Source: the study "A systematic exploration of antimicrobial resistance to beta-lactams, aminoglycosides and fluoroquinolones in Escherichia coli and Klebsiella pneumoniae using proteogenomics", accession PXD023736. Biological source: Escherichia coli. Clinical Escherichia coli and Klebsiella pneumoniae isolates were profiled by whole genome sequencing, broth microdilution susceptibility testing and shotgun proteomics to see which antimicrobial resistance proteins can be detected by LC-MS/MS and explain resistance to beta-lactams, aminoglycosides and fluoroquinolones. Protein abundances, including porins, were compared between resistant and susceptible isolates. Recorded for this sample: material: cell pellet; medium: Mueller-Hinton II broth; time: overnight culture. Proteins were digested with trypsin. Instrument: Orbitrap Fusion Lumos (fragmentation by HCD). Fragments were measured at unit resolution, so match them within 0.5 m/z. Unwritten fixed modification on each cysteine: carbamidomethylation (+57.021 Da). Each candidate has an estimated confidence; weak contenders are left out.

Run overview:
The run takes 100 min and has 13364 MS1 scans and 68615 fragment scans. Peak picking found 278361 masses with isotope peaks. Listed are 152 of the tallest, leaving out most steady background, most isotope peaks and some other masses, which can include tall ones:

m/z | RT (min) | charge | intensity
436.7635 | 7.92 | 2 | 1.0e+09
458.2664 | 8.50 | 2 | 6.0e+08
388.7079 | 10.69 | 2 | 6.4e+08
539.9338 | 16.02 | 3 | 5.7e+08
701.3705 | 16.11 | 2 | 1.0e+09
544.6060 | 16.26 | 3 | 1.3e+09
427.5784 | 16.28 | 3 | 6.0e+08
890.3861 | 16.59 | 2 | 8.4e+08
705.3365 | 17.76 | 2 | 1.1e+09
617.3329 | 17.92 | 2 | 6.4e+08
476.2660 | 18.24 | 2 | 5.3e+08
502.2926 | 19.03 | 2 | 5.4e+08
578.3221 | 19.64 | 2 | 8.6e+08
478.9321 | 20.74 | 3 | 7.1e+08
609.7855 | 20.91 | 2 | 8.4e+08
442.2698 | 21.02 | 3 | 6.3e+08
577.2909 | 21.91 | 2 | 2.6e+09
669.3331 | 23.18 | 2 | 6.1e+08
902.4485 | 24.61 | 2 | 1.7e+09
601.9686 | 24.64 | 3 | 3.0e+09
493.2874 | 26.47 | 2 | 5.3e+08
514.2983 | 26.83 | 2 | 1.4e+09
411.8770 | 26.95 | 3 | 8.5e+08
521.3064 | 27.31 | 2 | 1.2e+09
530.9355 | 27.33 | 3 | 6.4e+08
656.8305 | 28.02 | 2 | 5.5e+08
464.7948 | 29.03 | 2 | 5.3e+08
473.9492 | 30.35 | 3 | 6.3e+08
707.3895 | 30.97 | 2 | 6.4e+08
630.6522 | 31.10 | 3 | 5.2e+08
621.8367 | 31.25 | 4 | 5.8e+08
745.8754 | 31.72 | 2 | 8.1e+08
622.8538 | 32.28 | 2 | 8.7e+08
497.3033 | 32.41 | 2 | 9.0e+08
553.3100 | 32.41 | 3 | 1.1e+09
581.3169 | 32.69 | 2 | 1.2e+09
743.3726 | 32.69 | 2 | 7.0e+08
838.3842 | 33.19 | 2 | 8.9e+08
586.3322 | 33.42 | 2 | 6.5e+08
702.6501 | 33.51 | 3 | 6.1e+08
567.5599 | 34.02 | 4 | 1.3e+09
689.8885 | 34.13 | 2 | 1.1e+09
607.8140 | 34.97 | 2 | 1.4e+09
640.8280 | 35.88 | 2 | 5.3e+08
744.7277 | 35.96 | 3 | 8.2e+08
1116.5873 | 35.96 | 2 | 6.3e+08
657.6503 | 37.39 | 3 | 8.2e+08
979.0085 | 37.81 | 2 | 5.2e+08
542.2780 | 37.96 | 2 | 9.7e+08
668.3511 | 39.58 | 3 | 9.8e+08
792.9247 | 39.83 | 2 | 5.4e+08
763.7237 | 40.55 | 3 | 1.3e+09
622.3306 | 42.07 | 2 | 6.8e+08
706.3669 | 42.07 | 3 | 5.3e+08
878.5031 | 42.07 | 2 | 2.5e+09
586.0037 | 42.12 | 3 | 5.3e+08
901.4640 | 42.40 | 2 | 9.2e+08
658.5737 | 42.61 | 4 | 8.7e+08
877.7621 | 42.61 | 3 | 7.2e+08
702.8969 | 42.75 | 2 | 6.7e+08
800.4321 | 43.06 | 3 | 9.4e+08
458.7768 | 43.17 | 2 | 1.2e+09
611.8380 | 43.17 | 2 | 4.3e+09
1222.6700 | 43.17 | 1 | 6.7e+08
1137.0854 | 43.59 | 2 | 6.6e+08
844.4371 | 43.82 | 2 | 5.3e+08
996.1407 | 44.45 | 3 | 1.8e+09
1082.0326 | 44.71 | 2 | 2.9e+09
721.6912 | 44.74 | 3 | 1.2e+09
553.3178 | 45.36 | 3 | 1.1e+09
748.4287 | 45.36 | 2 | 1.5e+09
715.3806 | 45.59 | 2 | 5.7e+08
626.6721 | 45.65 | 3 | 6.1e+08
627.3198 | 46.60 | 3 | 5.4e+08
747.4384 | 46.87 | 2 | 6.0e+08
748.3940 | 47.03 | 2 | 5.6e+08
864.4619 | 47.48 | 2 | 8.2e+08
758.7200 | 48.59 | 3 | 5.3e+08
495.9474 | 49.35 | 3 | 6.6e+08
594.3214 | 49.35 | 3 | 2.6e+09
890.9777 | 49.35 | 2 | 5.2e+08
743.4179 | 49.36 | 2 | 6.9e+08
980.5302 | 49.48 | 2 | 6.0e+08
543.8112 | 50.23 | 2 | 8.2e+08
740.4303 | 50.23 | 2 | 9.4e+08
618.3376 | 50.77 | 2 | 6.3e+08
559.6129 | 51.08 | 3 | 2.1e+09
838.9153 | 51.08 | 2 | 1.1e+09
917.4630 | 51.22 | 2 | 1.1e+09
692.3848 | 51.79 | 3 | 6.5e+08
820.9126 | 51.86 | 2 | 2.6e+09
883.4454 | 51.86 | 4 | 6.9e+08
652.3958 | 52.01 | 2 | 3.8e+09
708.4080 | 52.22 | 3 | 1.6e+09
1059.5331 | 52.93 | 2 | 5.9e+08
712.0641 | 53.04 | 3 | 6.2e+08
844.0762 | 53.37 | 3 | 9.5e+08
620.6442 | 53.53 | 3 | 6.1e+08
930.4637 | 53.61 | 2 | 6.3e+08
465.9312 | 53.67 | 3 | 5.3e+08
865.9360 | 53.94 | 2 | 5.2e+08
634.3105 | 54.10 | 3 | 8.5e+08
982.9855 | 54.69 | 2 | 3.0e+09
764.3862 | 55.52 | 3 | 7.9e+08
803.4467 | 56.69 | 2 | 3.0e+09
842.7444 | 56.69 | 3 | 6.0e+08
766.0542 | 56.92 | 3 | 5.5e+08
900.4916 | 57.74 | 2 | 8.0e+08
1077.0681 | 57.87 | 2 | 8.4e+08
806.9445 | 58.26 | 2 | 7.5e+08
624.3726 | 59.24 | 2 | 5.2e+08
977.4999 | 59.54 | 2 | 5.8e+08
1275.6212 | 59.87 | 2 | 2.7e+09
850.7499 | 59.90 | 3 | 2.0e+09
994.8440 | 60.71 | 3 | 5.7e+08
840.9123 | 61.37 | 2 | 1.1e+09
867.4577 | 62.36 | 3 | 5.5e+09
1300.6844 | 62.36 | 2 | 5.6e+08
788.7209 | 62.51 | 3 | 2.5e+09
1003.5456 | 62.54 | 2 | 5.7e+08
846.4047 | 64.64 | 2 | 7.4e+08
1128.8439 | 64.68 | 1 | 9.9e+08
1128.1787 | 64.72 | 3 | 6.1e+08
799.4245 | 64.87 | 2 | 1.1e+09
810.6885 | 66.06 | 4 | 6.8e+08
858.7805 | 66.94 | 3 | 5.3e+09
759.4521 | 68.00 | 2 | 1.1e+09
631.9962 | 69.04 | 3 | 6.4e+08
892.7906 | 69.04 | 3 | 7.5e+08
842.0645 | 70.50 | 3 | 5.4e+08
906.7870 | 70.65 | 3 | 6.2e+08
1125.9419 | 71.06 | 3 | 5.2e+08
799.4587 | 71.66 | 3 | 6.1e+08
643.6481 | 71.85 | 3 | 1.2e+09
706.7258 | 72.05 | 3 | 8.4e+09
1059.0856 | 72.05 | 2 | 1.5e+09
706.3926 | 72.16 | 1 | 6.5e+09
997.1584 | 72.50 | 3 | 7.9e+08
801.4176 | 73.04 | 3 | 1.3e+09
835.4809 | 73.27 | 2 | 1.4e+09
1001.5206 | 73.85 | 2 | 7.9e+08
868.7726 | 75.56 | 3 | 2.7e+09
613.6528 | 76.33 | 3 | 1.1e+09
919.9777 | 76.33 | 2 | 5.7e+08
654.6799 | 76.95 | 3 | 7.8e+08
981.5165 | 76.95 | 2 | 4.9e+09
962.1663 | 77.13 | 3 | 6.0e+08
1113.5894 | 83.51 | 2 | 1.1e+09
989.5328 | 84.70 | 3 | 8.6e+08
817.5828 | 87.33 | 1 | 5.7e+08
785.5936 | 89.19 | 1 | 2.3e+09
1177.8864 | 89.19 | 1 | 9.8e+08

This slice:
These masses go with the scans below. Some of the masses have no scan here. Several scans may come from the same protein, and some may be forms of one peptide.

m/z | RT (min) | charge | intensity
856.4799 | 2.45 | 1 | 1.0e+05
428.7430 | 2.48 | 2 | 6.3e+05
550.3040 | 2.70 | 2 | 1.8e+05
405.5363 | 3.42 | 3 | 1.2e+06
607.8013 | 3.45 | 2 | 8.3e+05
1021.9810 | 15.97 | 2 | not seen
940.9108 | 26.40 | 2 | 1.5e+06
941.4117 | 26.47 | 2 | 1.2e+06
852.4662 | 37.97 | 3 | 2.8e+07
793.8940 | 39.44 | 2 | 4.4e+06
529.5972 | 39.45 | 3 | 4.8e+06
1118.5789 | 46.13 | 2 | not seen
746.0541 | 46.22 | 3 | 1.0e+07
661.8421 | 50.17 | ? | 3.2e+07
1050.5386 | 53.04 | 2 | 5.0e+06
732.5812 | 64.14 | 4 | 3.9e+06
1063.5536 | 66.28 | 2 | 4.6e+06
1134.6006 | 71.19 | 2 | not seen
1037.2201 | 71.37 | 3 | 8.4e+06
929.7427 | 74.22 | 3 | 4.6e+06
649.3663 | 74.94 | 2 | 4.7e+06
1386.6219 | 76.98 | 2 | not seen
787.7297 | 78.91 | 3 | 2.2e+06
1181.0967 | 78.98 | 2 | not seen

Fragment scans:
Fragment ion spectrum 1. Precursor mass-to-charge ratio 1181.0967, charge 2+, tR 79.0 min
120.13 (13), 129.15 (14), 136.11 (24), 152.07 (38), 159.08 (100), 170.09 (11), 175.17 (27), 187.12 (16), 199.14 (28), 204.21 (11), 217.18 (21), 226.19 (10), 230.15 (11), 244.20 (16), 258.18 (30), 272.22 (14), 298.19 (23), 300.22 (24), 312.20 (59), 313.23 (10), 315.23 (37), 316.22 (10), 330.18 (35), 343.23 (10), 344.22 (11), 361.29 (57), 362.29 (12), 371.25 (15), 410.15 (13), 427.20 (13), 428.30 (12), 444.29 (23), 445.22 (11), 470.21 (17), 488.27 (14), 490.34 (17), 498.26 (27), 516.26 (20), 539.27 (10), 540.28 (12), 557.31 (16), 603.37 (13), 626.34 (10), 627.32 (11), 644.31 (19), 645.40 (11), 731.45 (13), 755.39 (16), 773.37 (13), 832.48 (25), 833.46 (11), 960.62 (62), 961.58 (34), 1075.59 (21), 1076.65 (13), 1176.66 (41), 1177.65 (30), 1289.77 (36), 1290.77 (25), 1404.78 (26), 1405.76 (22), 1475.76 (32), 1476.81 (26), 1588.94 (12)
Assignment: ESLWQELADITDKTQLEWR, probability 90%
From: Uncharacterized protein YbeL (ybeL, P0AAU1)
Fragment matches: 159.08 -> W immonium, 960.62 -> y7, 312.20 -> b3-H2O, 361.29 -> y2, 1176.66 -> y9, 1289.77 -> y10, 330.18 -> b3, 961.58 -> y7 iso1, 1475.76 -> y12, 1177.65 -> y9 iso1, 199.14 -> b2-H2O, 498.26 -> b4-H2O, 175.17 -> y1, 1476.81 -> y12 iso1, 1404.78 -> y11, 1290.77 -> y10 iso1, 832.48 -> y6, 1405.76 -> y11 iso1, 1075.59 -> y8, 217.18 -> b2, 516.26 -> b4, 644.31 -> b5, 490.34 -> y3, 755.39 -> b6-H2O, 488.27 -> a4, 603.37 -> y4, 731.45 -> y5, 1076.65 -> y8 iso1, 773.37 -> b6, 1588.94 -> y13, 362.29 -> y2 iso1, 833.46 -> y6 iso1, 344.22 -> y2-NH3, 627.32 -> b5-NH3, 626.34 -> b5-H2O, 343.23 -> y2-H2O

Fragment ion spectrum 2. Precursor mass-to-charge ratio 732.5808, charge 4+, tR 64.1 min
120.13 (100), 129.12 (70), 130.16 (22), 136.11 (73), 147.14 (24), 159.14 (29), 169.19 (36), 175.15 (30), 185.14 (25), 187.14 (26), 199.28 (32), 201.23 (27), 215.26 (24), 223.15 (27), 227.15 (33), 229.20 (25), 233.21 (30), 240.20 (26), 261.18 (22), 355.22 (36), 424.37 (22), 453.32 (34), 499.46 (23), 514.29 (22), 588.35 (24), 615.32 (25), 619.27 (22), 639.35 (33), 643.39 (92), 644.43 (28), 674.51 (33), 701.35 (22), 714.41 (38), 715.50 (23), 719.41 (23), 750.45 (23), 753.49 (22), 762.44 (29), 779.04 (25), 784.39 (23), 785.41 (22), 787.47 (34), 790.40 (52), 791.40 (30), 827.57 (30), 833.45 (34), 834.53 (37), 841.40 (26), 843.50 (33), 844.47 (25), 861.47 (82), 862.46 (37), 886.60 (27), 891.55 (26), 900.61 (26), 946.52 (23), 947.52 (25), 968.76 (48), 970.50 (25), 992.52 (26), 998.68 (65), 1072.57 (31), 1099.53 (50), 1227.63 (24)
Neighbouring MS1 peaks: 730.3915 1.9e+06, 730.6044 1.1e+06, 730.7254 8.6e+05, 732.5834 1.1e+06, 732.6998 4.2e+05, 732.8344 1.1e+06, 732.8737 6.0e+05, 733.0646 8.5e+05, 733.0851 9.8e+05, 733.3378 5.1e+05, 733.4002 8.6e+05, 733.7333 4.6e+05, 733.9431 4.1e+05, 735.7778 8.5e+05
Assignment: RDLEEFAMSYEESLKEESDSVFMR, probability 99%
From: Uncharacterized protein YbeL (ybeL, P0AAU1)
Fragment matches: 120.13 -> F immonium, 643.39 -> b5, 861.47 -> b7, 136.11 -> Y immonium, 129.12 -> a1, 790.40 -> b6, 1099.53 -> y9, 968.76 -> y16 2+, 714.41 -> y12 2+, 862.46 -> b7 iso1, 453.32 -> y3, 227.15 -> y3 2+, 639.35 -> y5, 843.50 -> y14 2+, 791.40 -> b6 iso1, 175.15 -> y1, 762.44 -> a6 or y19 3+, 644.43 -> b5 iso1, 841.40 -> y7, 992.52 -> b8, 779.04 -> y13 2+, 615.32 -> a5, 970.50 -> y8, 1227.63 -> y10, 514.29 -> b4

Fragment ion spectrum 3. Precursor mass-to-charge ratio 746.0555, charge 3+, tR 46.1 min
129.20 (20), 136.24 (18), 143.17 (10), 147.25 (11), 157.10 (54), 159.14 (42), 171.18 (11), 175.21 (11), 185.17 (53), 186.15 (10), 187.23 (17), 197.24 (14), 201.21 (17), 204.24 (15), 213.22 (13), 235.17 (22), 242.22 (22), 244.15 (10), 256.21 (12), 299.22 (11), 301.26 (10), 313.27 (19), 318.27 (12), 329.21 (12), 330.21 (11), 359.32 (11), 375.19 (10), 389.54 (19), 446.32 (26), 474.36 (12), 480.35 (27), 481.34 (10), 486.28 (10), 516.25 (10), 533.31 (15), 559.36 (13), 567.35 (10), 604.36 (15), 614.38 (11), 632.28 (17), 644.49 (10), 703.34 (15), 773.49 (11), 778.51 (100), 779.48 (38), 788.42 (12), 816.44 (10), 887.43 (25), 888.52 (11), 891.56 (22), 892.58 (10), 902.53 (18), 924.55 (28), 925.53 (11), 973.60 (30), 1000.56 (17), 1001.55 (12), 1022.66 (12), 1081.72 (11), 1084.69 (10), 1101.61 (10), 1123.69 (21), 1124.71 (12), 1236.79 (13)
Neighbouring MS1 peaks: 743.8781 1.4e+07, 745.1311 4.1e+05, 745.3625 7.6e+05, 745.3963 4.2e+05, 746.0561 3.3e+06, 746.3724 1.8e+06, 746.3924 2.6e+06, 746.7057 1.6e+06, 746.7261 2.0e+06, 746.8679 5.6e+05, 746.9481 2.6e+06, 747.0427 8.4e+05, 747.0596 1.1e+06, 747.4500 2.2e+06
Assignment: AIAEQCDVIITMLPNSPHVK, probability 99%
From: 2-hydroxy-3-oxopropionate reductase (garR, P0ABQ2)
Fragment matches: 778.51 -> y7, 157.10 -> a2, 185.17 -> b2, 779.48 -> y7 iso1, 480.35 -> y4, 446.32 -> y8 2+, 887.43 -> b8, 891.56 -> y8, 1123.69 -> y10, 129.20 -> y1-H2O, 1000.56 -> b9, 1236.79 -> y11, 788.42 -> b7, 1124.71 -> y10 iso1, 1022.66 -> y9, 1001.55 -> b9 iso1, 256.21 -> b3, 888.52 -> b8 iso1, 147.25 -> y1, 567.35 -> y5, 481.34 -> y4 iso1, 892.58 -> y8 iso1

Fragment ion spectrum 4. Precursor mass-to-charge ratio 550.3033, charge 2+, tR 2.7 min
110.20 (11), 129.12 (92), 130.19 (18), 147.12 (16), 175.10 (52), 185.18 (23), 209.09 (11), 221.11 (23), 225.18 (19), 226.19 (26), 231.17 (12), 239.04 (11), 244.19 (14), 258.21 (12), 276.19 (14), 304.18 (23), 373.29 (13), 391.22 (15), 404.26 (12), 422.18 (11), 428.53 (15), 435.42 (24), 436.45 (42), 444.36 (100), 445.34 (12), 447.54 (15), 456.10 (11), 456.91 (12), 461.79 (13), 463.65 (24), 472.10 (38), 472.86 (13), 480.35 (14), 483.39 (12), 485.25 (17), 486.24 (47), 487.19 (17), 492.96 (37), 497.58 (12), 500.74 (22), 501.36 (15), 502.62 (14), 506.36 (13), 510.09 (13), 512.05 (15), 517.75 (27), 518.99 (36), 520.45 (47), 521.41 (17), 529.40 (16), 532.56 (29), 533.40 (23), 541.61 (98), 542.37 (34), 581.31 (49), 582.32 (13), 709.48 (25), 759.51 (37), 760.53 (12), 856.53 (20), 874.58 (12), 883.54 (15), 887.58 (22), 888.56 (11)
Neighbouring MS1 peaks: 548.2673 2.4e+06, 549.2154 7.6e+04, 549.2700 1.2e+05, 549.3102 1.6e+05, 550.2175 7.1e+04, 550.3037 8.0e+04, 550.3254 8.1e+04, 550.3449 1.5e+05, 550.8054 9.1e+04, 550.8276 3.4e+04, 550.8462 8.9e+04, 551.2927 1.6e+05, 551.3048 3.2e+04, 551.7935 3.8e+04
Assignment: DKFKHPATR, probability 99%
From: Ribosomal RNA small subunit methyltransferase H (rsmH, P60391)
Fragment matches: 444.36 -> y4, 541.61 -> precursor-H2O 2+, 175.10 -> y1, 581.31 -> y5, 492.96 -> y8 2+, 226.19 -> b2-H2O, 709.48 -> y6, 856.53 -> y7, 391.22 -> b3, 501.36 -> b4-H2O, 276.19 -> y2, 244.19 -> b2, 582.32 -> y5 iso1, 373.29 -> b3-H2O, 445.34 -> y4 iso1, 110.20 -> H immonium

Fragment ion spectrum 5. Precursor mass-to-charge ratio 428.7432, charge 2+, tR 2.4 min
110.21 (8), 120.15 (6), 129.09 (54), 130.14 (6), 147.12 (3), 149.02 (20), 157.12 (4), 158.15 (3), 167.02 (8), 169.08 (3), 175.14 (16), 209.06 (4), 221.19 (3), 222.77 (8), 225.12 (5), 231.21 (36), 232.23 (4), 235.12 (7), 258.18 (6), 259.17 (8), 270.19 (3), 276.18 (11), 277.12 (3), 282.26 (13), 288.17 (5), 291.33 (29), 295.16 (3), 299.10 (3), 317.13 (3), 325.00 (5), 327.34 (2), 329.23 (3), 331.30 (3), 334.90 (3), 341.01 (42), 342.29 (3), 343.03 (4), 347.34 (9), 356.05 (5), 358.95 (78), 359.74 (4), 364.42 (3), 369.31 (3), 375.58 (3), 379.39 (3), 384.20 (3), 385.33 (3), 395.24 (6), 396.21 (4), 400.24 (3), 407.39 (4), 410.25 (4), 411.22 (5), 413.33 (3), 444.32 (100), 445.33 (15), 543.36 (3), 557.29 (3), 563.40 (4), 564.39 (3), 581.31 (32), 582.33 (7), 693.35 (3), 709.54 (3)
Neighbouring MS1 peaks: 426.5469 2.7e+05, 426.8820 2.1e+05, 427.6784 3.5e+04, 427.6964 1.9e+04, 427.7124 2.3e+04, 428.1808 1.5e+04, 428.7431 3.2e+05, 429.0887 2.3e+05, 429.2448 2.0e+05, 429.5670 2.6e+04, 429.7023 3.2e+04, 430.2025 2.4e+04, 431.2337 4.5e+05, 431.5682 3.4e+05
Against scan 4, this peptide measures about 243.12 Da lighter. The peaks in common include scan 4's y1, y4 and y5.
Assignment: FKHPATR, probability 99%
From: Ribosomal RNA small subunit methyltransferase H (rsmH, P60391)
Fragment matches: 444.32 -> y4, 581.31 -> y5, 291.33 -> y5 2+ or b5 2+, 175.14 -> y1, 445.33 -> y4 iso1, 282.26 -> y5-H2O 2+ or b5-H2O 2+, 276.18 -> y2 or b2, 347.34 -> y3, 110.21 -> H immonium, 222.77 -> y4 2+, 582.33 -> y5 iso1, 395.24 -> b3-H2O, 157.12 -> y1-H2O, 413.33 -> b3, 329.23 -> y3-H2O

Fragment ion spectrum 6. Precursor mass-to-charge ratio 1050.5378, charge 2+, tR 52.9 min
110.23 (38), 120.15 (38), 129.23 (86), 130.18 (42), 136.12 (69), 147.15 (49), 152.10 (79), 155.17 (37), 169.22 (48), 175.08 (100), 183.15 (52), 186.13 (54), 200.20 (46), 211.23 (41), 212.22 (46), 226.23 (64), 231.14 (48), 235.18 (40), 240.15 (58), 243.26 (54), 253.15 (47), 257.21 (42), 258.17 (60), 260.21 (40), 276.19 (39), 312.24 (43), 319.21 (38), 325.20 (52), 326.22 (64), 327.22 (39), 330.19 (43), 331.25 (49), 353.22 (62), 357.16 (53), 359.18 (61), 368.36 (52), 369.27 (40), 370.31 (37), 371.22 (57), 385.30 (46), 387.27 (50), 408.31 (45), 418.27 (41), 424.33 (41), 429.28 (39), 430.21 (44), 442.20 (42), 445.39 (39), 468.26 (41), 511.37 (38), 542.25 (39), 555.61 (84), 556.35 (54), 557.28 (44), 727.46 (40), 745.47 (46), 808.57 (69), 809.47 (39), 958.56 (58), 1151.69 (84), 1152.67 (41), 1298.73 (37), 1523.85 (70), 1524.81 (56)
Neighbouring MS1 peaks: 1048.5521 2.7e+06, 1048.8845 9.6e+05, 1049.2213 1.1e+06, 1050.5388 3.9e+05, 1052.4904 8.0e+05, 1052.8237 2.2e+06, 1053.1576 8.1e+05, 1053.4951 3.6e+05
Assignment: VMQAFPGAFPNAEVVGNPVR, probability 90%
From: UDP-N-acetylglucosamine--N-acetylmuramyl-(pentapeptide) pyrophosphoryl-undecaprenol N-acetylglucosamine transferase (murG, Q8X9Y8)
Fragment matches: 175.08 -> y1, 1151.69 -> y11, 1523.85 -> y15, 353.22 -> y3-H2O, 359.18 -> b3, 371.22 -> y3, 1524.81 -> y15 iso1, 331.25 -> a3, 231.14 -> b2, 430.21 -> b4, 1152.67 -> y11 iso1, 542.25 -> y5, 120.15 -> F immonium, 1298.73 -> y12

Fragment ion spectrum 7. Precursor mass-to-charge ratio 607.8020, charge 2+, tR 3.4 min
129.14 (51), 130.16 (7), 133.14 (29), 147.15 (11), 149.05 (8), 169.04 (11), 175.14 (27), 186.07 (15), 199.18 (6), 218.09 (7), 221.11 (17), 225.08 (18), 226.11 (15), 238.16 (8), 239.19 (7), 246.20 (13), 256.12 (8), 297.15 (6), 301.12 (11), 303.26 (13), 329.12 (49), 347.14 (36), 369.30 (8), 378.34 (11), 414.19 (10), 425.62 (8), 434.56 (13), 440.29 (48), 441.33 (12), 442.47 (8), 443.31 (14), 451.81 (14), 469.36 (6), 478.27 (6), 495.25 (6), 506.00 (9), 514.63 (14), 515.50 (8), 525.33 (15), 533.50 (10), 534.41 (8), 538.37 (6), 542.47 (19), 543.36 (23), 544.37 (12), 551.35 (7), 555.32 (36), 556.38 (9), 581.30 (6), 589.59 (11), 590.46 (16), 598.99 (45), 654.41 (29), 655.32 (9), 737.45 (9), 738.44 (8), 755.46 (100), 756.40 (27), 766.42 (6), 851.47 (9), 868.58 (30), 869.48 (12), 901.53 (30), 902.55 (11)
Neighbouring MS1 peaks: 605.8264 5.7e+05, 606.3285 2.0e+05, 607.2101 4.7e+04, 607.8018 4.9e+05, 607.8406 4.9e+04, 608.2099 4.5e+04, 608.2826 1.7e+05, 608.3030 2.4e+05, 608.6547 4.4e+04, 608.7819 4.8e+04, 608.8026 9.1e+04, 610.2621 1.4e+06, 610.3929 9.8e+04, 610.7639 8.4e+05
Assignment: EGCITVDHKR, probability 99%
From: Uncharacterized ferredoxin-like protein YdhY (ydhY, P0AAL7)
Fragment matches: 755.46 -> y6, 329.12 -> b3-H2O, 440.29 -> y3, 598.99 -> precursor-H2O 2+, 555.32 -> y4, 347.14 -> b3, 868.58 -> y7, 654.41 -> y5, 175.14 -> y1, 756.40 -> y6 iso1, 543.36 -> y9 2+ or b5-H2O, 303.26 -> y2, 869.48 -> y7 iso1, 441.33 -> y3 iso1, 169.04 -> b2-H2O, 378.34 -> y6 2+, 556.38 -> y4 iso1, 655.32 -> y5 iso1, 737.45 -> y6-H2O, 851.47 -> y7-NH3, 538.37 -> y4-NH3

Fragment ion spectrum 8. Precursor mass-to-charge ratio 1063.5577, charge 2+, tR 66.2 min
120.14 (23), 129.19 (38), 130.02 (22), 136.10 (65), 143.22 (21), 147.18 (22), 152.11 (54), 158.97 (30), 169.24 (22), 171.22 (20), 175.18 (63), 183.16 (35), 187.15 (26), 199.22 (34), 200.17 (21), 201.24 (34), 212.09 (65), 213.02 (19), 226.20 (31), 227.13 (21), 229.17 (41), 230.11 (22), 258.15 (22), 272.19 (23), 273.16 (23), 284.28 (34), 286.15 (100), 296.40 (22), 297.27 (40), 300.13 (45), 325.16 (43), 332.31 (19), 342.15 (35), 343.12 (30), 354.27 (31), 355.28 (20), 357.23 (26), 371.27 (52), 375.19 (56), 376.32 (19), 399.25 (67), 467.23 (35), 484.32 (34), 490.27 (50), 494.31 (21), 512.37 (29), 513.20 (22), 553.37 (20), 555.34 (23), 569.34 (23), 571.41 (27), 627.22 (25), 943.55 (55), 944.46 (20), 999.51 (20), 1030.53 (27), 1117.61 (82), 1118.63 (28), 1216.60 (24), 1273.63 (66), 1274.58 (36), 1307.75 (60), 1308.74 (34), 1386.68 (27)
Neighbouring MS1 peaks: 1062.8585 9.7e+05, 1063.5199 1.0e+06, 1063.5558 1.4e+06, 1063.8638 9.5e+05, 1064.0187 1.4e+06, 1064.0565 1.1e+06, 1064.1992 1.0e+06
Assignment: IDGILLDLGVSSPQLDDAER, probability 99%
From: Ribosomal RNA small subunit methyltransferase H (rsmH, P60391)
Fragment matches: 286.15 -> b3, 1117.61 -> y10, 399.25 -> b4, 1273.63 -> y12, 175.18 -> y1, 375.19 -> y3, 943.55 -> y8, 371.27 -> a4, 490.27 -> y4, 229.17 -> b2, 1274.58 -> y12 iso1, 201.24 -> a2, 484.32 -> a5, 512.37 -> b5, 1118.63 -> y10 iso1, 1386.68 -> y13, 1030.53 -> y9, 357.23 -> y3-H2O, 1216.60 -> y11, 258.15 -> a3, 494.31 -> b5-H2O, 944.46 -> y8 iso1, 376.32 -> y3 iso1

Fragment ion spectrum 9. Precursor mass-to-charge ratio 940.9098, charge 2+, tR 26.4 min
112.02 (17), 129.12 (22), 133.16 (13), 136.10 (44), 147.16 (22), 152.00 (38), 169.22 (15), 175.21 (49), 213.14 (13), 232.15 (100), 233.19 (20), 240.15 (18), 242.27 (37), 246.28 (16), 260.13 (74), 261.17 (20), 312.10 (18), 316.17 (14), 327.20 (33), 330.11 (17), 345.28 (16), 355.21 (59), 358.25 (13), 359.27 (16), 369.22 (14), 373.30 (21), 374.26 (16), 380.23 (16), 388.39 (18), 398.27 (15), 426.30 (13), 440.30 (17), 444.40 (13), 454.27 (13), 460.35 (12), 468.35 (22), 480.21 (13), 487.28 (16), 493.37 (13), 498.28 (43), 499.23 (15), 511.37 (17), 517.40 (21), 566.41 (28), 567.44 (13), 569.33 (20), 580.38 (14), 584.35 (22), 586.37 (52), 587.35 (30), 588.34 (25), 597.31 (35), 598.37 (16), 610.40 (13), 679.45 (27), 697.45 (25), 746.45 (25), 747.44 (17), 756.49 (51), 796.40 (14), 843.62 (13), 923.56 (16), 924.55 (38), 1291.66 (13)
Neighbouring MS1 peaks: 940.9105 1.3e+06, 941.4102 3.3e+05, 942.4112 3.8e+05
Assignment: CVLCGECANACPTGALK, probability 90%
From: Uncharacterized ferredoxin-like protein YdhY (ydhY, P0AAL7)
Fragment matches: 232.15 -> a2, 260.13 -> b2 or y2, 355.21 -> b3-H2O, 586.37 -> y6, 242.27 -> y2-H2O or b2-H2O, 746.45 -> y7, 147.16 -> y1, 129.12 -> y1-H2O, 373.30 -> b3, 569.33 -> y6-NH3, 388.39 -> y4, 345.28 -> a3, 133.16 -> a1, 1291.66 -> y12

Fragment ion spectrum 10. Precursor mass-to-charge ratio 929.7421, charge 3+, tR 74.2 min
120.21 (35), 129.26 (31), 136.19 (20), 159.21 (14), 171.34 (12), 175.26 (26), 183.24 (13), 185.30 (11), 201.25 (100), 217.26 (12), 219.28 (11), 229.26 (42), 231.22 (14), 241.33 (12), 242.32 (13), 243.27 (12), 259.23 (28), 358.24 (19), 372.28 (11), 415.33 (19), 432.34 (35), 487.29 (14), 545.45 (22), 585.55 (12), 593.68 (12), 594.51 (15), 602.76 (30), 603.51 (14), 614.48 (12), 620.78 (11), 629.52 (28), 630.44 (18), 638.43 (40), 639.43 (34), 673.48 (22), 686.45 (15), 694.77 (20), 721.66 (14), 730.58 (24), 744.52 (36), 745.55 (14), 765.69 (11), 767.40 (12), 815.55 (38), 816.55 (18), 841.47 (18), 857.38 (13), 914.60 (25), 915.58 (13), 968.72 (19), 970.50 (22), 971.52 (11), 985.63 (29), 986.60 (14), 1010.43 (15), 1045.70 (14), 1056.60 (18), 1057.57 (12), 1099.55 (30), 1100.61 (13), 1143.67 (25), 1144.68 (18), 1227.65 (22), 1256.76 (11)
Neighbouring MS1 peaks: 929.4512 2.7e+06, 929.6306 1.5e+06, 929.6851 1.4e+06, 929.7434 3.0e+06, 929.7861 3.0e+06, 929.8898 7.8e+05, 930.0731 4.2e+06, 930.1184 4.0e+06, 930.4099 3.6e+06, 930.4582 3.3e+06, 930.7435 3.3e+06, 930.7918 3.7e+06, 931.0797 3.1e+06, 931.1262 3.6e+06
Against scan 2, this peptide measures about 140.09 Da lighter. Recurring here: scan 2's y1, y5, y7, y8, y9, y10 and y16 2+.
Assignment: DLEEFAM(ox)SYEESLKEESDSVFMR, probability 90%
From: Uncharacterized protein YbeL (ybeL, P0AAU1)
Fragment matches: 201.25 -> a2, 229.26 -> b2, 120.21 -> F immonium, 639.43 -> y5, 1099.55 -> y9, 175.26 -> y1, 1227.65 -> y10, 970.50 -> y8, 136.19 -> Y immonium, 968.72 -> y16 2+, 358.24 -> b3, 841.47 -> y7, 487.29 -> b4, 1100.61 -> y9 iso1, 614.48 -> y10 2+, 971.52 -> y8 iso1

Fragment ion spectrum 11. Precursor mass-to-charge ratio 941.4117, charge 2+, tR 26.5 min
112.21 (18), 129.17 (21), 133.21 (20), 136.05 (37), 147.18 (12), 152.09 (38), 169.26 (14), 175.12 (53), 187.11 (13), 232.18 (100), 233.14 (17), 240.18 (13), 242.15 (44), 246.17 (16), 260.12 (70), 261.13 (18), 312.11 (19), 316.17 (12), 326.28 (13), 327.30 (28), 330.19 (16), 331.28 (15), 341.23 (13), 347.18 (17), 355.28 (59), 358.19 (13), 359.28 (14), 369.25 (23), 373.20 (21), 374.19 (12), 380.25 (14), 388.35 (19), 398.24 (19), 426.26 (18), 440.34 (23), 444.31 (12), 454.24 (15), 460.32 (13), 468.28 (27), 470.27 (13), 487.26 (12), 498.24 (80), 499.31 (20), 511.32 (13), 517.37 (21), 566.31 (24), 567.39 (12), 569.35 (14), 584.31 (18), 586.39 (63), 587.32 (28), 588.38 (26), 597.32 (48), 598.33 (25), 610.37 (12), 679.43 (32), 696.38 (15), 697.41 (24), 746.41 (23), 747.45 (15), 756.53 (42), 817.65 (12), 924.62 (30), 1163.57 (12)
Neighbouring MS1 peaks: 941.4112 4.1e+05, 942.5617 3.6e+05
Assignment: CVLCGECANACPTGALK with an M+1 precursor, probability 90%; else CVLCGECAN(deam)ACPTGALK, probability 5%
The 1 Da shift has two readings: isotope or deamidation.
From: Uncharacterized ferredoxin-like protein YdhY (ydhY, P0AAL7)
Fragment matches (top candidate): 232.18 -> a2, 260.12 -> b2 or y2, 586.39 -> y6, 355.28 -> b3-H2O, 242.15 -> b2-H2O or y2-H2O, 587.32 -> y6 iso1, 746.41 -> y7, 373.20 -> b3, 129.17 -> y1-H2O, 388.35 -> y4, 331.28 -> y3, 569.35 -> y6-NH3, 147.18 -> y1

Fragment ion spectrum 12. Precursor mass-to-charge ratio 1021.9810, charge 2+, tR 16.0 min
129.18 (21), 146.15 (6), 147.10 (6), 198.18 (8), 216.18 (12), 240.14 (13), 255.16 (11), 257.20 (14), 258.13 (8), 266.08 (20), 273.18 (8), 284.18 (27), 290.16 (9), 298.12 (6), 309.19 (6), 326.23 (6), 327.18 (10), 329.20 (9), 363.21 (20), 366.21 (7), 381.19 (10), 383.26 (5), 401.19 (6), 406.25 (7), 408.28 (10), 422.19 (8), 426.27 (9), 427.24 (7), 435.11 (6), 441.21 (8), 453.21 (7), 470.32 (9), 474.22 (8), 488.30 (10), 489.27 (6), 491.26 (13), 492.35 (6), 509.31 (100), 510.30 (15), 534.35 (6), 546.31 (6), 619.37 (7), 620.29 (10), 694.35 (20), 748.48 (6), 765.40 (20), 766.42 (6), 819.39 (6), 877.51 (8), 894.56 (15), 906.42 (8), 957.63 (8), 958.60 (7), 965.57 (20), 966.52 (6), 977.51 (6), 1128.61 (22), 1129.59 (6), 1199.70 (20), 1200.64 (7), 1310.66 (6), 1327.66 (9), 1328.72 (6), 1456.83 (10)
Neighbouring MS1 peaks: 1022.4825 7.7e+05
Assignment: GSQQSVEQAYAEAGQPQHK, probability 99%
From: UDP-N-acetylglucosamine--N-acetylmuramyl-(pentapeptide) pyrophosphoryl-undecaprenol N-acetylglucosamine transferase (murG, Q8X9Y8)
Fragment matches: 509.31 -> y4, 284.18 -> y2, 1128.61 -> y10, 129.18 -> y1-H2O, 765.40 -> y7, 965.57 -> y9, 1199.70 -> y11, 694.35 -> y6, 510.30 -> y4 iso1, 894.56 -> y8, 491.26 -> y4-H2O, 255.16 -> b3-H2O, 1456.83 -> y13, 620.29 -> y5-NH3, 488.30 -> b5, 470.32 -> b5-H2O, 1327.66 -> y12, 273.18 -> b3, 1200.64 -> y11 iso1, 619.37 -> y5-H2O, 147.10 -> y1, 748.48 -> y7-NH3, 1129.59 -> y10 iso1, 766.42 -> y7 iso1, 1310.66 -> y12-NH3, 966.52 -> y9 iso1, 401.19 -> b4, 1328.72 -> y12 iso1, 383.26 -> b4-H2O

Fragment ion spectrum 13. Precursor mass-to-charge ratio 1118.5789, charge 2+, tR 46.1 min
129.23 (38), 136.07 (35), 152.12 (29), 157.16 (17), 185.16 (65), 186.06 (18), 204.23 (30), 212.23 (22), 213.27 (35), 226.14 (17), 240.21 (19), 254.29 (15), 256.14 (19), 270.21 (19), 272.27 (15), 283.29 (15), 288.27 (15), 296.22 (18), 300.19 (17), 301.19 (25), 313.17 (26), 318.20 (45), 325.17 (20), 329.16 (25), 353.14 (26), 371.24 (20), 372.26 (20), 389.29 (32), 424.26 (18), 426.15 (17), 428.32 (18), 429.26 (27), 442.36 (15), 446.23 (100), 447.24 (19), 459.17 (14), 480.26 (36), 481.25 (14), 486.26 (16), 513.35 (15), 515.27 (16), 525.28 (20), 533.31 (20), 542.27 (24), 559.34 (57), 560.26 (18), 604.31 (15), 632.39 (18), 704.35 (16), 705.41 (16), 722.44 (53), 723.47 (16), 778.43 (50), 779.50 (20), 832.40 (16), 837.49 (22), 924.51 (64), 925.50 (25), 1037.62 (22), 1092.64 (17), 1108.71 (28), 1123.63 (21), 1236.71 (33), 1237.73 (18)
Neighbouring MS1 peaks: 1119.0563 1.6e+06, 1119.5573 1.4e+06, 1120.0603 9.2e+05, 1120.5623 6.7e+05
Same neutral mass as scan 3, in a different charge state and at about the same time. Shared peaks include that scan's b2, b3, y4, y7, y10 and y11.
Assignment: AIAEQCDVIITMLPNSPHVK, probability 90%
From: 2-hydroxy-3-oxopropionate reductase (garR, P0ABQ2)
Fragment matches: 185.16 -> b2, 778.43 -> y7, 129.23 -> y1-H2O, 480.26 -> y4, 1236.71 -> y11, 1123.63 -> y10, 779.50 -> y7 iso1, 256.14 -> b3, 1237.73 -> y11 iso1, 157.16 -> a2, 513.35 -> b5, 481.25 -> y4 iso1

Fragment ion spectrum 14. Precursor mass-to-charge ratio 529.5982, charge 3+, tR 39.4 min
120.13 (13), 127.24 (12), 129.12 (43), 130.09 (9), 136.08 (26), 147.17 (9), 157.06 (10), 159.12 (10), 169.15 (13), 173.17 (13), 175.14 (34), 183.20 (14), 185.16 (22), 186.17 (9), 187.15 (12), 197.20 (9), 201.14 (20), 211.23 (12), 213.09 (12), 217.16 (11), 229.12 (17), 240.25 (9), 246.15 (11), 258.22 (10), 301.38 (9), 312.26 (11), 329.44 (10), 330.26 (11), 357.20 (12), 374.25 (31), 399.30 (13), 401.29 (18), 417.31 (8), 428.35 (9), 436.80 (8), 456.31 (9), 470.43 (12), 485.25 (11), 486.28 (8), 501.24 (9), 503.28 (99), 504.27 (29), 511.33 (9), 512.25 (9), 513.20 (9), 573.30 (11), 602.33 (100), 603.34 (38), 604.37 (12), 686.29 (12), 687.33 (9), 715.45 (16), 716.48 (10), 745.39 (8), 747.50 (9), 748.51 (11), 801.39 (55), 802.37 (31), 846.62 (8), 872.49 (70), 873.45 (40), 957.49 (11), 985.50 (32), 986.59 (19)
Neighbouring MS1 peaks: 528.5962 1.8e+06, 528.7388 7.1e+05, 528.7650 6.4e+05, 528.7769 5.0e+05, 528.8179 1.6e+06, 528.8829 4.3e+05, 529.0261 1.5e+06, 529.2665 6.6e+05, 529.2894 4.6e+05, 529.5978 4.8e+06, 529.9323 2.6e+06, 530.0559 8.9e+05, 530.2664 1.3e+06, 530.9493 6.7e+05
Assignment: N(deam)GERDIDALVEQAR, probability 98%
From: Uncharacterized protein YbeL (ybeL, P0AAU1)
Fragment matches: 602.33 -> y5, 503.28 -> y4, 872.49 -> b8, 801.39 -> b7, 873.45 -> b8 iso1, 603.34 -> y5 iso1, 175.14 -> y1, 985.50 -> b9, 374.25 -> y3, 802.37 -> b7 iso1, 504.27 -> y4 iso1, 986.59 -> b9 iso1, 401.29 -> b7 2+, 229.12 -> y2-NH3, 715.45 -> y6, 173.17 -> b2, 357.20 -> y3-NH3, 686.29 -> b6, 246.15 -> y2, 573.30 -> b5, 716.48 -> y6 iso1, 436.80 -> b8 2+

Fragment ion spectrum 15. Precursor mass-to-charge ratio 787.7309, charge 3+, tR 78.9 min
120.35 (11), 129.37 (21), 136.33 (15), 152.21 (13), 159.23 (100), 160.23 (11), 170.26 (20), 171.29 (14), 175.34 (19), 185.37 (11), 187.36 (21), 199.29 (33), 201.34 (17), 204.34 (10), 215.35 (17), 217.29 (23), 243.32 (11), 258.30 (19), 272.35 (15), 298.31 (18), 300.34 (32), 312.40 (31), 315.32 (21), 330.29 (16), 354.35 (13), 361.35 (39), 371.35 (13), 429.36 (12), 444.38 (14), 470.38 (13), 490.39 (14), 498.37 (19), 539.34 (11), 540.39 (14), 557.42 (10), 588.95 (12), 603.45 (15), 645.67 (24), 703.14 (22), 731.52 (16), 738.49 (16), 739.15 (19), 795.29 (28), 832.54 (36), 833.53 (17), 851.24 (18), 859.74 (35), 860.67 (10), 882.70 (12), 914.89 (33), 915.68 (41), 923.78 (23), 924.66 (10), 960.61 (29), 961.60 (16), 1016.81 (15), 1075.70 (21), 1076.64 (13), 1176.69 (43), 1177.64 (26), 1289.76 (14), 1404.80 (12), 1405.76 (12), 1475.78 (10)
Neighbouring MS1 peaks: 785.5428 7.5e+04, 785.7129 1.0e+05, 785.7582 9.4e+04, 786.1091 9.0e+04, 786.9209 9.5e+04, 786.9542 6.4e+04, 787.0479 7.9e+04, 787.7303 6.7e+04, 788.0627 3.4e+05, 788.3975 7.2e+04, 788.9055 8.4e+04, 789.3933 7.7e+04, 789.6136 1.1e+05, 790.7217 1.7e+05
The same neutral mass as scan 1, in a different charge state and at about the same time. Shared peaks include scan 1's y5, y6, y7, y8, y9, y10, y11 and y12.
Assignment: ESLWQELADITDKTQLEWR, probability 99%
From: Uncharacterized protein YbeL (ybeL, P0AAU1)
Fragment matches: 159.23 -> W immonium, 1176.69 -> y9, 361.35 -> y2, 832.54 -> y6, 859.74 -> y14 2+, 960.61 -> y7, 795.29 -> y13 2+, 1177.64 -> y9 iso1, 645.67 -> y10 2+, 217.29 -> b2, 923.78 -> y15 2+, 703.14 -> y11 2+, 1075.70 -> y8, 498.37 -> b4-H2O, 175.34 -> y1, 833.53 -> y6 iso1, 738.49 -> y12 2+, 731.52 -> y5, 330.29 -> b3, 961.60 -> y7 iso1, 1016.81 -> y16 2+, 603.45 -> y4, 490.39 -> y3, 1289.76 -> y10, 1076.64 -> y8 iso1, 1405.76 -> y11 iso1, 1404.80 -> y11, 588.95 -> y9 2+, 1475.78 -> y12

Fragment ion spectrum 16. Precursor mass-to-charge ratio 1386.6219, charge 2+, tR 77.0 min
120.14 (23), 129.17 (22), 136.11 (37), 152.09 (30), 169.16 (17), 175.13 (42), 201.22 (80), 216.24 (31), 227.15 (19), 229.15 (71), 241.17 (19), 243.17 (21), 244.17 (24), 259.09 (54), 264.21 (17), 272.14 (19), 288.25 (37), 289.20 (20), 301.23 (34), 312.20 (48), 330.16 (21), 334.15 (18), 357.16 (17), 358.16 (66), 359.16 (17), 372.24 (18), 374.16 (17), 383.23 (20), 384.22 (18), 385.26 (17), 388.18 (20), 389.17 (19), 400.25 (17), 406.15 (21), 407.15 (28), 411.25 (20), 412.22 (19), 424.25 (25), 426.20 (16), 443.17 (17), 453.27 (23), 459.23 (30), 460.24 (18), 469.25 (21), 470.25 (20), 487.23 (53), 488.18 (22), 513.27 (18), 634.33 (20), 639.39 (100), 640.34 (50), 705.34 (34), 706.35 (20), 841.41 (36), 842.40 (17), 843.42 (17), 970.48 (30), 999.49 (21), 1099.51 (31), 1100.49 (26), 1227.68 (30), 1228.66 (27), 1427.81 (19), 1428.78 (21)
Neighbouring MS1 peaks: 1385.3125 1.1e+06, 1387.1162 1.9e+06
Assignment: DLEEFAMSYEESLKEESDSVFMR with an M+1 precursor, probability 90%
From: Uncharacterized protein YbeL (ybeL, P0AAU1)
Fragment matches: 639.39 -> y5, 201.22 -> a2, 229.15 -> b2, 358.16 -> b3, 487.23 -> b4, 640.34 -> y5 iso1, 175.13 -> y1, 136.11 -> Y immonium, 288.25 -> y2-H2O, 841.41 -> y7, 705.34 -> b6, 1099.51 -> y9, 459.23 -> a4, 1227.68 -> y10, 970.48 -> y8, 1228.66 -> y10 iso1, 1100.49 -> y9 iso1, 120.14 -> F immonium, 453.27 -> y3, 488.18 -> b4 iso1, 469.25 -> b4-H2O, 330.16 -> a3, 1428.78 -> y12 iso1, 634.33 -> b5, 706.35 -> b6 iso1, 1427.81 -> y12, 842.40 -> y7 iso1, 359.16 -> b3 iso1

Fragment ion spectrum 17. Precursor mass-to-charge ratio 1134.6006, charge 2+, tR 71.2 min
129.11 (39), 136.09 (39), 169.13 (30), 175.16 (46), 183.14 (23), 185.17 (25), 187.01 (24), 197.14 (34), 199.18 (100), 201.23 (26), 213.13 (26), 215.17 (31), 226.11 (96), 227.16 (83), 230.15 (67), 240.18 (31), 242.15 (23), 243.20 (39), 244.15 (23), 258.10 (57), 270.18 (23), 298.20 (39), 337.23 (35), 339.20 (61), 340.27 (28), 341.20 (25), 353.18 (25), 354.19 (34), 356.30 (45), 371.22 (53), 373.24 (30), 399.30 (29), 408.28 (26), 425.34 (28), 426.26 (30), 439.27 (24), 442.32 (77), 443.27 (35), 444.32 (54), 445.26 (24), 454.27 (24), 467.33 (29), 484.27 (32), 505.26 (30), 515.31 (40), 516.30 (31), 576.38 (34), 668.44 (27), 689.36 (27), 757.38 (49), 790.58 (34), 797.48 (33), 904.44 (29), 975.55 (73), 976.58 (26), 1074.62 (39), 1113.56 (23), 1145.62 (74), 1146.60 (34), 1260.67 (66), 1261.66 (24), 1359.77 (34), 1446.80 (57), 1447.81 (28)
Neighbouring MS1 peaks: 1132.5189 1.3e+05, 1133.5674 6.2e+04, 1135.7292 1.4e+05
Assignment: IIEQPQLSVDAVANTLAGWSR, probability 99%
From: UDP-N-acetylglucosamine--N-acetylmuramyl-(pentapeptide) pyrophosphoryl-undecaprenol N-acetylglucosamine transferase (murG, Q8X9Y8)
Fragment matches: 199.18 -> a2, 1145.62 -> y11, 975.55 -> y9, 1260.67 -> y12, 1446.80 -> y14, 175.16 -> y1, 356.30 -> b3, 1074.62 -> y10, 790.58 -> y7, 1359.77 -> y13, 576.38 -> y5, 1146.60 -> y11 iso1, 484.27 -> b4, 505.26 -> y4, 467.33 -> b4-NH3, 904.44 -> y8, 1447.81 -> y14 iso1, 689.36 -> y6, 976.58 -> y9 iso1, 1261.66 -> y12 iso1

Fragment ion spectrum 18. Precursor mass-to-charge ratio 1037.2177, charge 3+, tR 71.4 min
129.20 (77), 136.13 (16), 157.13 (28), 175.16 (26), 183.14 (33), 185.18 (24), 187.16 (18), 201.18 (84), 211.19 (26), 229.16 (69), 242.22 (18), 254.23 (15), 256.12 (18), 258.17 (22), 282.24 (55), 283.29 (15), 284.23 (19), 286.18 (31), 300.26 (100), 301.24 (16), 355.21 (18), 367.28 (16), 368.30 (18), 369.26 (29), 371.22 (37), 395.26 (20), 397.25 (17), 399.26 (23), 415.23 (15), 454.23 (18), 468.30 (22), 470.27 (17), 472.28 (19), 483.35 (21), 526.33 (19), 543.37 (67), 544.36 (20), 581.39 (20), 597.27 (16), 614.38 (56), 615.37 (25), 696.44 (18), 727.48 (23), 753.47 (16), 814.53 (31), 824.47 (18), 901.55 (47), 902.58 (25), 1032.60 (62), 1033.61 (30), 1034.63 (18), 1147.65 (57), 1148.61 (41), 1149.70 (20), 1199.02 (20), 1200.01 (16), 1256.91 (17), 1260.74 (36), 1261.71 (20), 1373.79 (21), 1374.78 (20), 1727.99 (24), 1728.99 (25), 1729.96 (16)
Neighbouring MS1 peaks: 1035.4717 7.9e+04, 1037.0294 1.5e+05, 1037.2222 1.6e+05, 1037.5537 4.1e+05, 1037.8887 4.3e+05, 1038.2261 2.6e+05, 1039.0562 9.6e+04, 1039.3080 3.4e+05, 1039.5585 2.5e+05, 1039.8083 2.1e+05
Assignment: EVALGEN(deam)GIIEGAKPGTVLIDMSSIAPLASR, probability 75%
From: 2-hydroxy-3-oxopropionate reductase (garR, P0ABQ2), if the peptide is right
Fragment matches: 300.26 -> b3, 201.18 -> a2, 229.16 -> b2, 543.37 -> y5, 1032.60 -> y10, 1147.65 -> y11, 614.38 -> y6, 282.24 -> b3-H2O, 901.55 -> y9, 1260.74 -> y12, 814.53 -> y8, 1033.61 -> y10 iso1, 157.13 -> y1-H2O, 175.16 -> y1, 211.19 -> b2-H2O, 1728.99 -> y17 iso1, 615.37 -> y6 iso1, 902.58 -> y9 iso1, 1727.99 -> y17, 727.48 -> y7, 1373.79 -> y13, 544.36 -> y5 iso1, 1261.71 -> y12 iso1, 395.26 -> b4-H2O, 581.39 -> b6-H2O, 1199.02 -> y24 2+, 1374.78 -> y13 iso1, 526.33 -> y5-NH3, 696.44 -> b7-H2O, 470.27 -> b5, 753.47 -> b8-H2O

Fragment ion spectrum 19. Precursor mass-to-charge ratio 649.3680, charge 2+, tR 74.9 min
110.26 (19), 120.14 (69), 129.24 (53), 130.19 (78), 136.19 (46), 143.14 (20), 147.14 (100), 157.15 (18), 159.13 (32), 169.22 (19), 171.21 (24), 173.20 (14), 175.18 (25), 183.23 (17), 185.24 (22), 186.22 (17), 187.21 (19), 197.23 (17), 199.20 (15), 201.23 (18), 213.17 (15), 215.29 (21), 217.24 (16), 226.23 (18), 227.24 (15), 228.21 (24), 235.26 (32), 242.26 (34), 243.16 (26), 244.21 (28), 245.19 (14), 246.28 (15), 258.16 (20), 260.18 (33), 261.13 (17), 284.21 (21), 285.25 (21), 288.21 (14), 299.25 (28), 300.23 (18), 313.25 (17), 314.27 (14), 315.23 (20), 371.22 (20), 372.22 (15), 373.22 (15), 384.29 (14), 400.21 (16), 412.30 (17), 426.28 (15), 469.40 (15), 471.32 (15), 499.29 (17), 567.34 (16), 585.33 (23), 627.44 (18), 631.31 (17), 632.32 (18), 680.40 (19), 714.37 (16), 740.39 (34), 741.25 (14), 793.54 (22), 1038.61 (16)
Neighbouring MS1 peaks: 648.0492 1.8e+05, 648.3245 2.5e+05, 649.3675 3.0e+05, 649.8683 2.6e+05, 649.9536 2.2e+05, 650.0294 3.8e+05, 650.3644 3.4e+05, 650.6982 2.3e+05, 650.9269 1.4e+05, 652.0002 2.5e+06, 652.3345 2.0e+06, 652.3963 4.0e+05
Assignment: VAAAWQILNALQ, probability 99%
From: Beta-lactamase (ampC, Q8XDQ2)
Fragment matches: 147.14 -> y1, 129.24 -> y1-H2O, 242.26 -> b3, 740.39 -> b7, 260.18 -> y2, 159.13 -> W immonium, 171.21 -> b2, 143.14 -> a2, 627.44 -> b6, 499.29 -> b5, 313.25 -> b4, 1038.61 -> b10, 471.32 -> a5, 741.25 -> b7 iso1

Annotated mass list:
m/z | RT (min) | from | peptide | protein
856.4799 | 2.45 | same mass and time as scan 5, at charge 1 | FKHPATR | rsmH
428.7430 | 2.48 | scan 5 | FKHPATR | rsmH
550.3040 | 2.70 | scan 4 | DKFKHPATR | rsmH
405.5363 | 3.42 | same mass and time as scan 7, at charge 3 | EGCITVDHKR | ydhY
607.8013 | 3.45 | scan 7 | EGCITVDHKR | ydhY
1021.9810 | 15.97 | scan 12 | GSQQSVEQAYAEAGQPQHK | murG
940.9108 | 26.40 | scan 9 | CVLCGECANACPTGALK | ydhY
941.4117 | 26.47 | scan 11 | CVLCGECANACPTGALK with an M+1 precursor | ydhY
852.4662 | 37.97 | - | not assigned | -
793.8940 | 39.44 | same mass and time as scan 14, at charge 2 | N(deam)GERDIDALVEQAR | ybeL
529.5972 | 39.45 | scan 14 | N(deam)GERDIDALVEQAR | ybeL
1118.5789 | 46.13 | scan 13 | AIAEQCDVIITMLPNSPHVK | garR
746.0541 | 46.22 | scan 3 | AIAEQCDVIITMLPNSPHVK | garR
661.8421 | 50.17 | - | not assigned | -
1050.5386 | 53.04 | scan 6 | VMQAFPGAFPNAEVVGNPVR | murG
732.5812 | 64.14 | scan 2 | RDLEEFAMSYEESLKEESDSVFMR | ybeL
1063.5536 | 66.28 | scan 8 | IDGILLDLGVSSPQLDDAER | rsmH
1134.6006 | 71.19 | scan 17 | IIEQPQLSVDAVANTLAGWSR | murG
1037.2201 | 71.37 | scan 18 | EVALGEN(deam)GIIEGAKPGTVLIDMSSIAPLASR (uncertain) | garR, if the peptide is right
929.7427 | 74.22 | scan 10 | DLEEFAM(ox)SYEESLKEESDSVFMR | ybeL
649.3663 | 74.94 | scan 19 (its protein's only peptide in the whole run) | VAAAWQILNALQ | ampC (rests on one peptide)
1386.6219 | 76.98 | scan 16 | DLEEFAMSYEESLKEESDSVFMR with an M+1 precursor | ybeL
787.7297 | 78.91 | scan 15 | ESLWQELADITDKTQLEWR | ybeL
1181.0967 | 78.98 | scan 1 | ESLWQELADITDKTQLEWR | ybeL

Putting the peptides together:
- Scans 1, 2, 10, 14, 15 and 16: 4 peptides of Uncharacterized protein YbeL (ybeL, P0AAU1). These scans cover residues 21-34, 57-80 and 84-102 of its 160 residues.
- Scans 4, 5 and 8: 3 peptides of Ribosomal RNA small subunit methyltransferase H (rsmH, P60391). These scans cover residues 95-114 and 195-203 of its 313 residues.
- Scans 6, 12 and 17: 3 peptides of UDP-N-acetylglucosamine--N-acetylmuramyl-(pentapeptide) pyrophosphoryl-undecaprenol N-acetylglucosamine transferase (murG, Q8X9Y8). These scans cover residues 144-163, 221-239 and 303-323 of its 355 residues.
- Scans 7, 9 and 11: 2 peptides of Uncharacterized ferredoxin-like protein YdhY (ydhY, P0AAL7). These scans cover residues 146-155 and 183-199 of its 208 residues.